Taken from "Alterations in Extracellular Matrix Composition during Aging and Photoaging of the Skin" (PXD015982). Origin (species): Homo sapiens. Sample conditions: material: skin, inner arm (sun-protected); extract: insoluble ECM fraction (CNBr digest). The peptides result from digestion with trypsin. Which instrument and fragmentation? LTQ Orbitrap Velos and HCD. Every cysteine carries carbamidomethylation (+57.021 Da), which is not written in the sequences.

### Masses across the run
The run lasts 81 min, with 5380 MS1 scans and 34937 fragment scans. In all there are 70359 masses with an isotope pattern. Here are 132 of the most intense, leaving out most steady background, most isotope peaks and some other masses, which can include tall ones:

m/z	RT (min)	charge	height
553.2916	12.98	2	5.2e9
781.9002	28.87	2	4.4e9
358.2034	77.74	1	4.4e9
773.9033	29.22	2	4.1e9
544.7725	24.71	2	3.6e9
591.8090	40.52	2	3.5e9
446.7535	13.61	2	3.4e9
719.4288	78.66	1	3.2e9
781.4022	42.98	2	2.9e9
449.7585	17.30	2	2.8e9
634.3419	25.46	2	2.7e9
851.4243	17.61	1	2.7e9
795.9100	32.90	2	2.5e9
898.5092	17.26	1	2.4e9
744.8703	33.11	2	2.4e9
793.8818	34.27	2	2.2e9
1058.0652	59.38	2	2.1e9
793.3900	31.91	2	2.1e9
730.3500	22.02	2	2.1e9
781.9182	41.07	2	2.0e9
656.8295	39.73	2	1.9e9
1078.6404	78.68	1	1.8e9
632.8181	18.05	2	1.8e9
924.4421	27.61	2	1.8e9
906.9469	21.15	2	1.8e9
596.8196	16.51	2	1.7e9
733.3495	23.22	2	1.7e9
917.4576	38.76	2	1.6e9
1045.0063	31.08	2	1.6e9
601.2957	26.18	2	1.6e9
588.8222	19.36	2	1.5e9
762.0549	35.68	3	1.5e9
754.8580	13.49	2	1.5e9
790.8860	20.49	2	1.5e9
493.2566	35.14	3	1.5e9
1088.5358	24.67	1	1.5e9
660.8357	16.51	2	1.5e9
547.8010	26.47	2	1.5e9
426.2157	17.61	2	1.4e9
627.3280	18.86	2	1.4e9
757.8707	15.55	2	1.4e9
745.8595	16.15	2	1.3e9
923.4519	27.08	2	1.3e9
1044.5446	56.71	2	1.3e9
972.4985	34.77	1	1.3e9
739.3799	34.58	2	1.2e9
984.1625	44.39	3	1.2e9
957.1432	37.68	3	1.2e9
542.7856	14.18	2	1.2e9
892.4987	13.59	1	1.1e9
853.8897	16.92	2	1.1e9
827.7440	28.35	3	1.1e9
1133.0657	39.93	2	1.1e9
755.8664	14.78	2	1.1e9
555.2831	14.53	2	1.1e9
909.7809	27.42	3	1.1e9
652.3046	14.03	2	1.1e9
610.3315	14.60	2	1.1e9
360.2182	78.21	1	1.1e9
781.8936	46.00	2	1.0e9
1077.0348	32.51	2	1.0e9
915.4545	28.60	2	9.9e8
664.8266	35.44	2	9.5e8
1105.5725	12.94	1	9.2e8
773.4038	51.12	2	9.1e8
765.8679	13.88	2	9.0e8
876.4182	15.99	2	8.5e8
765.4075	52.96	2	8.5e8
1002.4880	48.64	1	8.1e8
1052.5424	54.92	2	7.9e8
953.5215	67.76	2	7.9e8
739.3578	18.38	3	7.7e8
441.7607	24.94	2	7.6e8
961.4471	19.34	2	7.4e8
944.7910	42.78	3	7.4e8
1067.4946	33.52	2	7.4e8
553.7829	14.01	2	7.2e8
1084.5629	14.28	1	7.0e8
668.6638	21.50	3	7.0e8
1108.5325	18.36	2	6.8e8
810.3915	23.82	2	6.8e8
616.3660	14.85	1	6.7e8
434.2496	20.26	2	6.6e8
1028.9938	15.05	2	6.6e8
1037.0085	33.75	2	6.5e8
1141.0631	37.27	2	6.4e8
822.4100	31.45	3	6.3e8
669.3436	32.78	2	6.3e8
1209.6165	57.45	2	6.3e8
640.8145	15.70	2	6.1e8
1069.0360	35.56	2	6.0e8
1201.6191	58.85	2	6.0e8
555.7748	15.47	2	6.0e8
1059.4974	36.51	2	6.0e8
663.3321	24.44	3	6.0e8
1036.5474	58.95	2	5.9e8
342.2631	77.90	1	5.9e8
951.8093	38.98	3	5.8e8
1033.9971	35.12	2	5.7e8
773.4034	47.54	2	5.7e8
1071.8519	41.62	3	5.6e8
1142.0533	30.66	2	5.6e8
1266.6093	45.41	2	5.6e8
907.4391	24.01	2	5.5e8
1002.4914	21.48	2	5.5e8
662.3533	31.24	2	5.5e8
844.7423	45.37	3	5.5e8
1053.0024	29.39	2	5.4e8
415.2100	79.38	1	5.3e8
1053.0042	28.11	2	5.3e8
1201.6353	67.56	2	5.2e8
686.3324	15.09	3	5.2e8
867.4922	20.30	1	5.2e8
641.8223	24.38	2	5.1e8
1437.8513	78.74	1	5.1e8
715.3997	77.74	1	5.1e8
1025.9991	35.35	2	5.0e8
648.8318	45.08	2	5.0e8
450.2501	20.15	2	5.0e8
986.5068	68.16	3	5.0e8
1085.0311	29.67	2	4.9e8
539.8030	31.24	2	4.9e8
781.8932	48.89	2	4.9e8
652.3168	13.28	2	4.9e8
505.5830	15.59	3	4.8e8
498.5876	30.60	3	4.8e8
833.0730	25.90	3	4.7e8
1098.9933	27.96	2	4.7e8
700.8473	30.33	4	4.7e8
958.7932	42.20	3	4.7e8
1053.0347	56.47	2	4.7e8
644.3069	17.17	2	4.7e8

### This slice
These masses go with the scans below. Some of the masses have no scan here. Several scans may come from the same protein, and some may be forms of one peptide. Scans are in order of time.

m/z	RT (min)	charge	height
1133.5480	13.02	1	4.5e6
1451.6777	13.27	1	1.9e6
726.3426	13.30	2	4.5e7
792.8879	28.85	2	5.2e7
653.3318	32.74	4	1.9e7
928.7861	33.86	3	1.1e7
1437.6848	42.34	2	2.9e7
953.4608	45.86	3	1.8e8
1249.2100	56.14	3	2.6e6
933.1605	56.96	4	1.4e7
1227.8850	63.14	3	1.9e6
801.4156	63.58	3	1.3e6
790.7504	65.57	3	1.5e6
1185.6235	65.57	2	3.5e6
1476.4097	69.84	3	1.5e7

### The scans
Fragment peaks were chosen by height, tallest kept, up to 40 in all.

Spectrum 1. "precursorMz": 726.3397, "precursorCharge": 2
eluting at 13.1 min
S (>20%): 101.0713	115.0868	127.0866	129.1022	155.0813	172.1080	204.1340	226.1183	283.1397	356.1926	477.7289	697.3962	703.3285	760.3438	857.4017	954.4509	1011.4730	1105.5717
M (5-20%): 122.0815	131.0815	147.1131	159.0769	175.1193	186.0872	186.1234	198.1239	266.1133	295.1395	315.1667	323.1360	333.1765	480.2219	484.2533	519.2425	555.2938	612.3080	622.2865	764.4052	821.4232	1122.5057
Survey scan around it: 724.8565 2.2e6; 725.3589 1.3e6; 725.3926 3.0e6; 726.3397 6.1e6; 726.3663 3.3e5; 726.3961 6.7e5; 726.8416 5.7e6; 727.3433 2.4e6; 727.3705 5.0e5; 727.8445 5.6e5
Leading candidate: SAGPQGPPGPSGEEGK
Confidence: very high
Competing matches: none close
Protein: Collagen alpha-2(I) chain (COL1A2, P08123)
Interpreted peaks:
m/z 147.1131: y1
m/z 204.1340: y2
m/z 333.1765: y3
m/z 519.2425: y5
m/z 703.3285: y7
m/z 760.3438: y8
m/z 857.4017: y9
m/z 954.4509: y10
m/z 477.7289: y10 2+
m/z 1011.4730: y11
m/z 159.0769: b2
m/z 129.1022: y1-H2O
m/z 186.1234: y2-H2O
m/z 315.1667: y3-H2O
m/z 1122.5057: y12-NH3
m/z 295.1395: b4-H2O
m/z 480.2219: b6-H2O
m/z 131.0815: a2
m/z 127.0866: internal GP-CO
m/z 155.0813: internal GP
m/z 186.0872: internal QG
m/z 198.1239: internal PQ-CO
m/z 226.1183: internal PQ
m/z 283.1397: internal GPQ
m/z 101.0713: imm Q

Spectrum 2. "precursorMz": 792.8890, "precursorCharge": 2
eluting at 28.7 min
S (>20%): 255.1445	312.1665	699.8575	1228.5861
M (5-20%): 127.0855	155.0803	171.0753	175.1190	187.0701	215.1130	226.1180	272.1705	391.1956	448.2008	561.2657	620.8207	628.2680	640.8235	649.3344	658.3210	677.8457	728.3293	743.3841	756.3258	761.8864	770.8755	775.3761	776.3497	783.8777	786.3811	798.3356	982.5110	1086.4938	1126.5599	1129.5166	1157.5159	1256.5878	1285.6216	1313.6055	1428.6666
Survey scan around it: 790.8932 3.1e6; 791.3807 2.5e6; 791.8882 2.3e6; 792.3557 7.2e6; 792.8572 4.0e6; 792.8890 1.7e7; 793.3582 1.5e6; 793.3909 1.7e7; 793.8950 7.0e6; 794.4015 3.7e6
Leading candidate: no confident match

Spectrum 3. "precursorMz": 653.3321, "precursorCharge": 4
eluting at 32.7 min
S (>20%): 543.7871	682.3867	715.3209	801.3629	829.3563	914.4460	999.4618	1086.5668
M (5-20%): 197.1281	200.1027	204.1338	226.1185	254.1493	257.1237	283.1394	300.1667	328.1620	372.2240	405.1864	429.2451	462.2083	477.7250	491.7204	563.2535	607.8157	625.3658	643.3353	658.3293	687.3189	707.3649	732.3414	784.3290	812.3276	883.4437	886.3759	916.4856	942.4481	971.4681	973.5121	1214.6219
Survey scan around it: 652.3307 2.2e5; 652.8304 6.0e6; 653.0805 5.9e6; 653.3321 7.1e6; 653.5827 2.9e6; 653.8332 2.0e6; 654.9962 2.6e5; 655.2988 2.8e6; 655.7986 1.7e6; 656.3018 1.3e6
Leading candidate: GERGYPGNIGPVGAAGAP(ox)GPHGPVGPAGK
Confidence: low
Competing matches: none close
Protein: Collagen alpha-2(I) chain (COL1A2, P08123), if the peptide is right
Interpreted peaks:
m/z 204.1338: y2
m/z 372.2240: y4
m/z 429.2451: y5
m/z 625.3658: y7
m/z 682.3867: y8
m/z 973.5121: y11
m/z 1086.5668: y12
m/z 543.7871: y12 2+
m/z 1214.6219: y14
m/z 607.8157: y14 2+
m/z 643.3353: y15 2+
m/z 707.3649: y17 2+
m/z 563.2535: b5
m/z 200.1027: internal GAA
m/z 226.1185: internal GPA
m/z 254.1493: internal GPV
m/z 257.1237: internal GAAG
m/z 283.1394: internal GPAG
m/z 405.1864: internal P(ox)GPH
m/z 462.2083: internal P(ox)GPHG

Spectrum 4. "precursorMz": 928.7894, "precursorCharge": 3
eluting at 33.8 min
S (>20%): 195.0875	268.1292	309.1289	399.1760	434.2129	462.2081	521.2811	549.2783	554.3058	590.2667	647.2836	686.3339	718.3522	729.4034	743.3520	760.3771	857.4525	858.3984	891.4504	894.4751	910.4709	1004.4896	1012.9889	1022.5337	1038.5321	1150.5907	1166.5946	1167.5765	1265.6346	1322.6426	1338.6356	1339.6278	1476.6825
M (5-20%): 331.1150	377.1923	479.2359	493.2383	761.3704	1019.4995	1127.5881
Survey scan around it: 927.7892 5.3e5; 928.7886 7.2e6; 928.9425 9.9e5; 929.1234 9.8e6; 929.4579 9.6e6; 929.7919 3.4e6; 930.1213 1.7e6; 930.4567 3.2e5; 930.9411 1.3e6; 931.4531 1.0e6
Leading candidate: GHNGLQGLP(ox)GIAGHHGDQGAPGSVGPAGPR
Confidence: very low
Competing matches: GHNGLQGLPGIAGHHGDQGAP(ox)GSVGPAGPR (very low)
These differ only in where the modification sits.
Protein: Collagen alpha-2(I) chain (COL1A2, P08123), if the peptide is right
Interpreted peaks, taking the likeliest candidate:
m/z 554.3058: y6
m/z 894.4751: y10
m/z 1022.5337: y12
m/z 1150.5907: y13
m/z 1265.6346: y14
m/z 1322.6426: y15
m/z 1004.4896: y22 2+
m/z 195.0875: b2
m/z 309.1289: b3
m/z 479.2359: b5
m/z 760.3771: b16 2+
m/z 462.2081: b5-NH3
m/z 590.2667: b6-NH3
m/z 647.2836: b7-NH3
m/z 549.2783: internal P(ox)GIAGH

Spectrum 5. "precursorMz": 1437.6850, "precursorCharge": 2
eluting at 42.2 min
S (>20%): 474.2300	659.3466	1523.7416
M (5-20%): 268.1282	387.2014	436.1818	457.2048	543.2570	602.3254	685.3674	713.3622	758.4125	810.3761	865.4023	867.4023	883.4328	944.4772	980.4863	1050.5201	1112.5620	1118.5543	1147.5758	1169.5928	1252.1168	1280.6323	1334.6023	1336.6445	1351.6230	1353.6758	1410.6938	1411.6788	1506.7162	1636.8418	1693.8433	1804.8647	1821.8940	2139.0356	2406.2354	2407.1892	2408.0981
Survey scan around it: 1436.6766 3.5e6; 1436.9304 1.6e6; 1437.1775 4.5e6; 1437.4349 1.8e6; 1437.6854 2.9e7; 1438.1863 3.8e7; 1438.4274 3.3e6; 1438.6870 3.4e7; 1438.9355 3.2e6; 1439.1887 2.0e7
Leading candidate: GEQGPP(ox)GPP(ox)GFQGLP(ox)GPSGPAGEVGKP(ox)GER
Confidence: moderate
Competing matches: none close
Protein: Collagen alpha-2(I) chain (COL1A2, P08123), if the peptide is right
Interpreted peaks:
m/z 474.2300: y4
m/z 602.3254: y5
m/z 659.3466: y6
m/z 758.4125: y7
m/z 944.4772: y9
m/z 1112.5620: y11
m/z 1169.5928: y12
m/z 1353.6758: y14
m/z 1410.6938: y15
m/z 1523.7416: y16
m/z 1636.8418: y17
m/z 1693.8433: y18
m/z 1821.8940: y19
m/z 2139.0356: y22
m/z 1118.5543: y23 2+
m/z 1252.1168: y26 2+
m/z 1280.6323: y27 2+
m/z 1351.6230: b14
m/z 457.2048: y4-NH3
m/z 1336.6445: y14-NH3
m/z 1506.7162: y16-NH3
m/z 1804.8647: y19-NH3
m/z 1334.6023: b14-NH3
m/z 268.1282: internal GPP(ox)
m/z 543.2570: internal PP(ox)GFQ
m/z 1411.6788: y15 iso1

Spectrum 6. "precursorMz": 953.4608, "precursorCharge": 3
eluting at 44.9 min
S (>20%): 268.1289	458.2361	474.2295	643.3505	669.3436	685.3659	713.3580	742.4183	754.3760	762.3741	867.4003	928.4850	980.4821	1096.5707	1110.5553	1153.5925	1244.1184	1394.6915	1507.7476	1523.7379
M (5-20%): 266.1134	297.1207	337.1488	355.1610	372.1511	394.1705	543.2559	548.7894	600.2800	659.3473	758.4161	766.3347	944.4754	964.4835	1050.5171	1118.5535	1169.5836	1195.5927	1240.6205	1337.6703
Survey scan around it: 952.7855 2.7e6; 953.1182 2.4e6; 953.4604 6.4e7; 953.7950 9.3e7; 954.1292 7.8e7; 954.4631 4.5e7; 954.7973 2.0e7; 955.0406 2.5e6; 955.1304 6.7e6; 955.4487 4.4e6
Leading candidate: no reliable match

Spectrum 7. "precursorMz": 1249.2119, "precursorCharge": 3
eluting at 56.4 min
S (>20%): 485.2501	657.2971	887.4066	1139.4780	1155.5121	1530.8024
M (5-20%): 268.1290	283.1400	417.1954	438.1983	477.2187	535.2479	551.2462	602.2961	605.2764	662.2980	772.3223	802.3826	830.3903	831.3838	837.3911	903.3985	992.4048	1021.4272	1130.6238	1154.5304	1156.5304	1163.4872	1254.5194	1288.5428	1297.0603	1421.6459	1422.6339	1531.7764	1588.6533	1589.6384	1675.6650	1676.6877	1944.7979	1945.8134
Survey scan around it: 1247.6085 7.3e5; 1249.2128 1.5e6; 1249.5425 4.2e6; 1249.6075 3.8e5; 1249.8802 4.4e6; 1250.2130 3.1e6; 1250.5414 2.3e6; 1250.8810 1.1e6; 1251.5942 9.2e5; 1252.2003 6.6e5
Leading candidate: GPQGHQGPAGPP(ox)GP(ox)PGP(ox)P(ox)GPP(ox)GVSGGGYDFGYDGDFYR
Confidence: very low
Competing matches: GPQGHQGPAGP(ox)PGPP(ox)GP(ox)P(ox)GPP(ox)GVSGGGYDFGYDGDFYR (very low)
These differ only in where the modification sits.
Protein: Collagen alpha-2(I) chain (COL1A2, P08123), if the peptide is right
Interpreted peaks, taking the likeliest candidate:
m/z 485.2501: y3
m/z 657.2971: y5
m/z 772.3223: y6
m/z 992.4048: y8
m/z 1139.4780: y9
m/z 1675.6650: y15
m/z 1944.7979: y18
m/z 1021.4272: y19 2+
m/z 283.1400: b3
m/z 477.2187: b5
m/z 605.2764: b6
m/z 662.2980: b7
m/z 830.3903: b9
m/z 887.4066: b10
m/z 1154.5304: b13
m/z 1421.6459: b16
m/z 1156.5304: b27-NH3 2+
m/z 802.3826: a9
m/z 268.1290: internal GPP(ox)
m/z 438.1983: internal P(ox)GP(ox)PG
m/z 535.2479: internal PP(ox)GP(ox)PG
m/z 551.2462: internal P(ox)GP(ox)PGP(ox)
m/z 1422.6339: b16 iso1
m/z 1676.6877: y15 iso1
m/z 1945.8134: y18 iso1

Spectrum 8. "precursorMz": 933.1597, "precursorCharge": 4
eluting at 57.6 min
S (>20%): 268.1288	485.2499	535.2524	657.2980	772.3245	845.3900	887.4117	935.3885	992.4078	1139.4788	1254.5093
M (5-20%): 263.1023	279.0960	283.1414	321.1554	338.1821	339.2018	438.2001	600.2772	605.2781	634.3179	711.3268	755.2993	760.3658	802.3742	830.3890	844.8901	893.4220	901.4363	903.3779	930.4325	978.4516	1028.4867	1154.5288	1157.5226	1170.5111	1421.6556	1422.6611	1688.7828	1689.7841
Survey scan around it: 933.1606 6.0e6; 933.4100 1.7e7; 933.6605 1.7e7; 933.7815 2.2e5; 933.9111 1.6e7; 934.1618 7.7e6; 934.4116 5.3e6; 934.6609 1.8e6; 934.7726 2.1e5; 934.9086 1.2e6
Leading candidate: GPQGHQGPAGPP(ox)GPP(ox)GP(ox)PGPP(ox)GVSGGGYDFGYDGDFYR
Confidence: very low
Competing matches: none close
Protein: Collagen alpha-2(I) chain (COL1A2, P08123), if the peptide is right
Interpreted peaks:
m/z 338.1821: y2
m/z 485.2499: y3
m/z 600.2772: y4
m/z 657.2980: y5
m/z 772.3245: y6
m/z 935.3885: y7
m/z 992.4078: y8
m/z 1139.4788: y9
m/z 1254.5093: y10
m/z 283.1414: b3
m/z 605.2781: b6
m/z 830.3890: b9
m/z 887.4117: b10
m/z 1154.5288: b13
m/z 1421.6556: b16
m/z 711.3268: b16 2+
m/z 1688.7828: b19
m/z 844.8901: b19 2+
m/z 893.4220: b20 2+
m/z 978.4516: b22 2+
m/z 321.1554: y2-NH3
m/z 755.2993: y6-NH3
m/z 263.1023: internal DF
m/z 268.1288: internal GPP(ox)
m/z 279.0960: internal YD
m/z 438.2001: internal P(ox)GPP(ox)G
m/z 535.2524: internal PP(ox)GPP(ox)G
m/z 845.3900: b19 2+ iso1
m/z 1422.6611: b16 iso1
m/z 1689.7841: b19 iso1

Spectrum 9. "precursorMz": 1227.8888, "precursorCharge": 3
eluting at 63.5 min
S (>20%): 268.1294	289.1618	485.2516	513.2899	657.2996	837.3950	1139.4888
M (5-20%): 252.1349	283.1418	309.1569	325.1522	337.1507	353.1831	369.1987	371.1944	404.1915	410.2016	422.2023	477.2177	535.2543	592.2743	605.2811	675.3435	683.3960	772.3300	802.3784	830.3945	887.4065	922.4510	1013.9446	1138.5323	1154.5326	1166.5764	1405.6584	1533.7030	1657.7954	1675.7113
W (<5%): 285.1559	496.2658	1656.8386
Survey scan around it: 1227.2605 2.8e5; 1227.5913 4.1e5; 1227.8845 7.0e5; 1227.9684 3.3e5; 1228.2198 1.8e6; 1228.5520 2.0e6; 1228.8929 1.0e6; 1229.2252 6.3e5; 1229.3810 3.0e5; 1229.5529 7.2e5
Leading candidate: GPQGHQGPAGPP(ox)GPPGPPGPPGVSGGGYDFGYDGDFYR
Confidence: very low
Competing matches: GPQGHQGPAGPPGPP(ox)GPPGPPGVSGGGYDFGYDGDFYR (very low)
These differ only in where the modification sits.
Protein: Collagen alpha-2(I) chain (COL1A2, P08123), if the peptide is right
Interpreted peaks, taking the likeliest candidate:
m/z 485.2516: y3
m/z 657.2996: y5
m/z 772.3300: y6
m/z 1139.4888: y9
m/z 1675.7113: y15
m/z 283.1418: b3
m/z 477.2177: b5
m/z 605.2811: b6
m/z 830.3945: b9
m/z 887.4065: b10
m/z 1154.5326: b13
m/z 1405.6584: b16
m/z 252.1349: internal GPP
m/z 268.1294: internal GPP(ox)
m/z 309.1569: internal GPPG
m/z 325.1522: internal GPP(ox)G
m/z 422.2023: internal P(ox)GPPG

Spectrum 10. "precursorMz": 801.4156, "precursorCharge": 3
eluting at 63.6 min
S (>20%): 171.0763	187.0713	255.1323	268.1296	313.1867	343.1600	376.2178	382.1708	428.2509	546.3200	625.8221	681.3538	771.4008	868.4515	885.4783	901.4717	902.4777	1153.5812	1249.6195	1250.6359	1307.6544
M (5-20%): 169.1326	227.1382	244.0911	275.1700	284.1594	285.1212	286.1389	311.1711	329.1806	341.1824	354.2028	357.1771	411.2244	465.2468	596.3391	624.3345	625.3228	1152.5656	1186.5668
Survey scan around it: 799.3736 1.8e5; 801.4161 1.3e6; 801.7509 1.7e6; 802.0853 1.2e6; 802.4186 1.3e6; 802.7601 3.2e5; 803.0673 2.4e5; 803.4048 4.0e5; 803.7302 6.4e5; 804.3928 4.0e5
Leading candidate: GEVGLP(ox)GLSGP(ox)VGPPGNPGANGLTGAK
Confidence: very low
Competing matches: none close
Protein: Collagen alpha-2(I) chain (COL1A2, P08123), if the peptide is right
Interpreted peaks:
m/z 275.1700: y3
m/z 376.2178: y4
m/z 546.3200: y6
m/z 885.4783: y10
m/z 1153.5812: y13
m/z 1250.6359: y14
m/z 625.8221: y14 2+
m/z 1307.6544: y15
m/z 187.0713: b2
m/z 286.1389: b3
m/z 343.1600: b4
m/z 1152.5656: b13
m/z 1249.6195: b14
m/z 771.4008: y9-NH3
m/z 868.4515: y10-NH3
m/z 268.1296: b3-H2O
m/z 171.0763: internal P(ox)G
m/z 227.1382: internal LP(ox)
m/z 284.1594: internal GLP(ox)
m/z 329.1806: internal GLTG
m/z 341.1824: internal GLP(ox)G
m/z 357.1771: internal SGP(ox)V

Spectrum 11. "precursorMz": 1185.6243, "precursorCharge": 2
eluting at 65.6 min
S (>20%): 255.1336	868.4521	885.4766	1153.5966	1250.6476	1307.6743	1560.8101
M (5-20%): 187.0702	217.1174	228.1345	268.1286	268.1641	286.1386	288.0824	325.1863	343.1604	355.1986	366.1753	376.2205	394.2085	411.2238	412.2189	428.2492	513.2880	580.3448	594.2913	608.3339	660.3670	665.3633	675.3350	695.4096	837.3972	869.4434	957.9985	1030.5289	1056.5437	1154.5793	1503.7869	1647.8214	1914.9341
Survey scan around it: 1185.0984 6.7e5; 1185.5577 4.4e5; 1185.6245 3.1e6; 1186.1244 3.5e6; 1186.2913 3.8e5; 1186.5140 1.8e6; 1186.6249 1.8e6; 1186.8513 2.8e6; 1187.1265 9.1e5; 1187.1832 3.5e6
Leading candidate: GEVGLPGLSGPVGPPGNPGANGLTGAK
Confidence: very high
Competing matches: none close
Protein: Collagen alpha-2(I) chain (COL1A2, P08123)
Interpreted peaks:
m/z 376.2205: y4
m/z 660.3670: y7
m/z 885.4766: y10
m/z 1056.5437: y12
m/z 1153.5966: y13
m/z 1250.6476: y14
m/z 1307.6743: y15
m/z 1503.7869: y17
m/z 1560.8101: y18
m/z 1647.8214: y19
m/z 957.9985: y22 2+
m/z 187.0702: b2
m/z 286.1386: b3
m/z 343.1604: b4
m/z 868.4521: y10-NH3
m/z 268.1286: b3-H2O
m/z 268.1641: internal GLP
m/z 325.1863: internal GLPG
m/z 355.1986: internal PGLS
m/z 366.1753: internal PPGN
m/z 412.2189: internal PGLSG
m/z 869.4434: y10-NH3 iso1

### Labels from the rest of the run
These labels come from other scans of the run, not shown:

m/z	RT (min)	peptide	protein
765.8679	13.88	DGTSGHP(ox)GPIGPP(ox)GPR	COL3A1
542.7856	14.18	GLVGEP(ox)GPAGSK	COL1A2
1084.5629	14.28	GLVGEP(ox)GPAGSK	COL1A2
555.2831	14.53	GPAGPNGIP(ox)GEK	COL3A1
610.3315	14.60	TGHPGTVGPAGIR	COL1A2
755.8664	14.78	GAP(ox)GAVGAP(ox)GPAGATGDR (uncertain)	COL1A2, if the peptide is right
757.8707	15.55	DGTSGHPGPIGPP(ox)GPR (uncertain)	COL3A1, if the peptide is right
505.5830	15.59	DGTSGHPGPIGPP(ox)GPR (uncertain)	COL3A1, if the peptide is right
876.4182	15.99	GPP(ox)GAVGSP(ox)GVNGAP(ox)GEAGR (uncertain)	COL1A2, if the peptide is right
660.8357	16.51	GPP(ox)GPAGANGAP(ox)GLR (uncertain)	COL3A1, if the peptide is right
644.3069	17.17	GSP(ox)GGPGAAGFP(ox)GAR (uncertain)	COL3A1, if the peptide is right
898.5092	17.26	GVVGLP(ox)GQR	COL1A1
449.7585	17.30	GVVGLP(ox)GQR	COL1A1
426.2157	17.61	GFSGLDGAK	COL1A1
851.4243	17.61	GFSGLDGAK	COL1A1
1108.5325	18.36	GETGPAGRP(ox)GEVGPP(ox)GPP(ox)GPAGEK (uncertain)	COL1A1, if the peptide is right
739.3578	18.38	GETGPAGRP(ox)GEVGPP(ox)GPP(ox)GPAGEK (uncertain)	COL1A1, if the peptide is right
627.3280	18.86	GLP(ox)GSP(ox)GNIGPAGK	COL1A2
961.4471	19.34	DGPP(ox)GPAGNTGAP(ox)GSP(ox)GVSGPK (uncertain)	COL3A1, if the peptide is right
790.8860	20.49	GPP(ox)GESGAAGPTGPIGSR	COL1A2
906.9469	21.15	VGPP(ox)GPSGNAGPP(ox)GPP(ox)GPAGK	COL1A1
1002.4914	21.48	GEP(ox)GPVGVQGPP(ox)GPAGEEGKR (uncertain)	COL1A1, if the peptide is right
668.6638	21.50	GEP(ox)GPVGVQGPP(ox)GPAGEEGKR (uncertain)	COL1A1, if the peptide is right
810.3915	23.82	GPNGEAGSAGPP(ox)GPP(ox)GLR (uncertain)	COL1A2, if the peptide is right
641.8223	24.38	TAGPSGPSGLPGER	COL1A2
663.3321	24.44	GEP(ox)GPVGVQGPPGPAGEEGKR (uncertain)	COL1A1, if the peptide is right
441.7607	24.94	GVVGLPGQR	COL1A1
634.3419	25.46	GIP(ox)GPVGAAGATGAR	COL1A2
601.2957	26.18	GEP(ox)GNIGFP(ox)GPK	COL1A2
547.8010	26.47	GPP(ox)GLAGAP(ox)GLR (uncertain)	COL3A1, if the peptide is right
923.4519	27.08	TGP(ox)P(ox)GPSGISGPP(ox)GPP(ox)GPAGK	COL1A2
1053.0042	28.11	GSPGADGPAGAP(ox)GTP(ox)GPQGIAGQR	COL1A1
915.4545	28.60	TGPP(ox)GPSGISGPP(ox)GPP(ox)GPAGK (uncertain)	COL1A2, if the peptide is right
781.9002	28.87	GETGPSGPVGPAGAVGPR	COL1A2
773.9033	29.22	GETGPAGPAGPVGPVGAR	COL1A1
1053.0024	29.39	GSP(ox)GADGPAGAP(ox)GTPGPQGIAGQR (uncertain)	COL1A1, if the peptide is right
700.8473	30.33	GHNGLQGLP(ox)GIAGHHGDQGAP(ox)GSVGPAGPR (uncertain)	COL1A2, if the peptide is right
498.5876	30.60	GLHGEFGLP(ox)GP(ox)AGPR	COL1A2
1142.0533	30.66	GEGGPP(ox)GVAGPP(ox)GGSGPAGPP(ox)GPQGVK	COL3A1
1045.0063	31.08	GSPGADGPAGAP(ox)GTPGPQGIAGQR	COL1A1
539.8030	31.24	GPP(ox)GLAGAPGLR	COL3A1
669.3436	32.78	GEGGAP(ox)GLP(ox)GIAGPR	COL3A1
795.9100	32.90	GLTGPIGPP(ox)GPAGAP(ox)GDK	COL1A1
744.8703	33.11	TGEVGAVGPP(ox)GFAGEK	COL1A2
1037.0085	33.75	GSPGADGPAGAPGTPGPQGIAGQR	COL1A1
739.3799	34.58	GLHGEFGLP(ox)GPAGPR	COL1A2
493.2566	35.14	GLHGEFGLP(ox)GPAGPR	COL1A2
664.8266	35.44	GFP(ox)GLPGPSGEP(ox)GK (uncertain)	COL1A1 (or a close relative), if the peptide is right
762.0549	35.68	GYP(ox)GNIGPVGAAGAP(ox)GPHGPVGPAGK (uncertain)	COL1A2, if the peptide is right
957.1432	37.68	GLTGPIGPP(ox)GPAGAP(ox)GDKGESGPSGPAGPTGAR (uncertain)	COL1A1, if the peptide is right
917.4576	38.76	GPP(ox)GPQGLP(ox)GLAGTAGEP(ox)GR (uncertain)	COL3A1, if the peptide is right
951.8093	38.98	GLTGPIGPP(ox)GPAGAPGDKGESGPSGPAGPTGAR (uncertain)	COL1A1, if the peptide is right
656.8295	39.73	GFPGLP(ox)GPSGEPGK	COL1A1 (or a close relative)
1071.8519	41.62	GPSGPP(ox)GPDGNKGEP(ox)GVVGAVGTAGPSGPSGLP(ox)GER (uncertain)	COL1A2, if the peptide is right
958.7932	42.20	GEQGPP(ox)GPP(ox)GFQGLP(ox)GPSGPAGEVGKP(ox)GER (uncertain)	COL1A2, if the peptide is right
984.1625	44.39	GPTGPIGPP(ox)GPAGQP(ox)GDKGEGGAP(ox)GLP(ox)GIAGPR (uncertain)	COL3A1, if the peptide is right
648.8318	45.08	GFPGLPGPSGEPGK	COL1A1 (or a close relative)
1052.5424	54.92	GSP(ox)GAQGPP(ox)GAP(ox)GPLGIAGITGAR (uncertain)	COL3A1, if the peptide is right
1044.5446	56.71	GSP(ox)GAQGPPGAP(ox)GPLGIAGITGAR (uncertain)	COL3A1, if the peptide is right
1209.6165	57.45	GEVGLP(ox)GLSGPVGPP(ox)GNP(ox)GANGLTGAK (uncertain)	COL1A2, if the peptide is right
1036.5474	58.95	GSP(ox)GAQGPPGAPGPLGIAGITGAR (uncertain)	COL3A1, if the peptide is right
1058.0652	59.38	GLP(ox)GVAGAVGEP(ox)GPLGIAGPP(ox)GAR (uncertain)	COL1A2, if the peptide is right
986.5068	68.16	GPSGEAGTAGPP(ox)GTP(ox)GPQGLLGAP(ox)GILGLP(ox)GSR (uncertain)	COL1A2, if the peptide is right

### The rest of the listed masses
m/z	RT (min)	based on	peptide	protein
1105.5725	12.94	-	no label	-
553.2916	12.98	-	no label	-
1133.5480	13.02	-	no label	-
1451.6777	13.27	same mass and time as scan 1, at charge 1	SAGPQGPPGPSGEEGK	COL1A2
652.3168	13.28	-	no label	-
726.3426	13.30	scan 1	SAGPQGPPGPSGEEGK	COL1A2
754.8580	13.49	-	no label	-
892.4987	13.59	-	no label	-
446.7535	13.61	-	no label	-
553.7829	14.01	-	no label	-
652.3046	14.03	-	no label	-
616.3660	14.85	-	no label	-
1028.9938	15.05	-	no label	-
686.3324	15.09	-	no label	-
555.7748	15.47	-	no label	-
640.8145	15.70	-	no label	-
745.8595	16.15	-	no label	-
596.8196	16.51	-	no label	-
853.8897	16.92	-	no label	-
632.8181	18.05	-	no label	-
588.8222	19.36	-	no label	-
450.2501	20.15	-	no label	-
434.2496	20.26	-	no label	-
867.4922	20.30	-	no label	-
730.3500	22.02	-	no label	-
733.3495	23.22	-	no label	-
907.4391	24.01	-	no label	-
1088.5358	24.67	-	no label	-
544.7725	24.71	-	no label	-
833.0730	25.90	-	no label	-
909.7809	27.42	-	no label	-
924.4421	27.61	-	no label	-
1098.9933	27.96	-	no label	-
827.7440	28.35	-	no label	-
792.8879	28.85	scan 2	no label	-
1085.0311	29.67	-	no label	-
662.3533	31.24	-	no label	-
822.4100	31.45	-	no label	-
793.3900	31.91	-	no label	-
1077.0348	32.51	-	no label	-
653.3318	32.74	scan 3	GERGYPGNIGPVGAAGAP(ox)GPHGPVGPAGK (only a guess)	COL1A2, if the peptide is right
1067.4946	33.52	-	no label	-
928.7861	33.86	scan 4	GHNGLQGLP(ox)GIAGHHGDQGAPGSVGPAGPR (only a guess)	COL1A2, if the peptide is right
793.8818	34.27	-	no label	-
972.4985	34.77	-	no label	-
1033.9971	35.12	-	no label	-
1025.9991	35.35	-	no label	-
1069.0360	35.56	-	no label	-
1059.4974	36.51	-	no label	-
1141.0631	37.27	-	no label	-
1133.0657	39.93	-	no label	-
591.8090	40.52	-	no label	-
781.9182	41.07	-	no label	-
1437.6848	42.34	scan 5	GEQGPP(ox)GPP(ox)GFQGLP(ox)GPSGPAGEVGKP(ox)GER (uncertain)	COL1A2, if the peptide is right
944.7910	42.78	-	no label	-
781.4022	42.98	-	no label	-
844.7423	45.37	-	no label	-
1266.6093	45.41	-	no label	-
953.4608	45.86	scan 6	no label	-
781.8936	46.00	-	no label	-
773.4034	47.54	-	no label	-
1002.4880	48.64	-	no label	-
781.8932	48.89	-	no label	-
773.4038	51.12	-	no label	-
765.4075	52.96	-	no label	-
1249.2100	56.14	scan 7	GPQGHQGPAGPP(ox)GP(ox)PGP(ox)P(ox)GPP(ox)GVSGGGYDFGYDGDFYR (only a guess)	COL1A2, if the peptide is right
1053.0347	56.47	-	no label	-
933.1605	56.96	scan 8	GPQGHQGPAGPP(ox)GPP(ox)GP(ox)PGPP(ox)GVSGGGYDFGYDGDFYR (only a guess)	COL1A2, if the peptide is right
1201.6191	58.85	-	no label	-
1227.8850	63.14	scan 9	GPQGHQGPAGPP(ox)GPPGPPGPPGVSGGGYDFGYDGDFYR (only a guess)	COL1A2, if the peptide is right
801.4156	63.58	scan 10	GEVGLP(ox)GLSGP(ox)VGPPGNPGANGLTGAK (only a guess)	COL1A2, if the peptide is right
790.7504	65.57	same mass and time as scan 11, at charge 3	GEVGLPGLSGPVGPPGNPGANGLTGAK	COL1A2
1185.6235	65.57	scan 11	GEVGLPGLSGPVGPPGNPGANGLTGAK	COL1A2
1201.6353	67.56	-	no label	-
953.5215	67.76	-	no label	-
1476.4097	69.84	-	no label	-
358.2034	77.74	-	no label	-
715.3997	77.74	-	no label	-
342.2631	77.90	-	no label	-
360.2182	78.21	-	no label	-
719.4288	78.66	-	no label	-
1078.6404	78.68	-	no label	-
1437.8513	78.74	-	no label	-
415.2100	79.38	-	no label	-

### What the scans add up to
- Scans 1 and 11: 2 peptides of Collagen alpha-2(I) chain (COL1A2, P08123). These scans cover residues 283-309 and 365-380 of its 1366 residues. Scans 3, 4, 5, 7, 8, 9 and 10 may belong here too.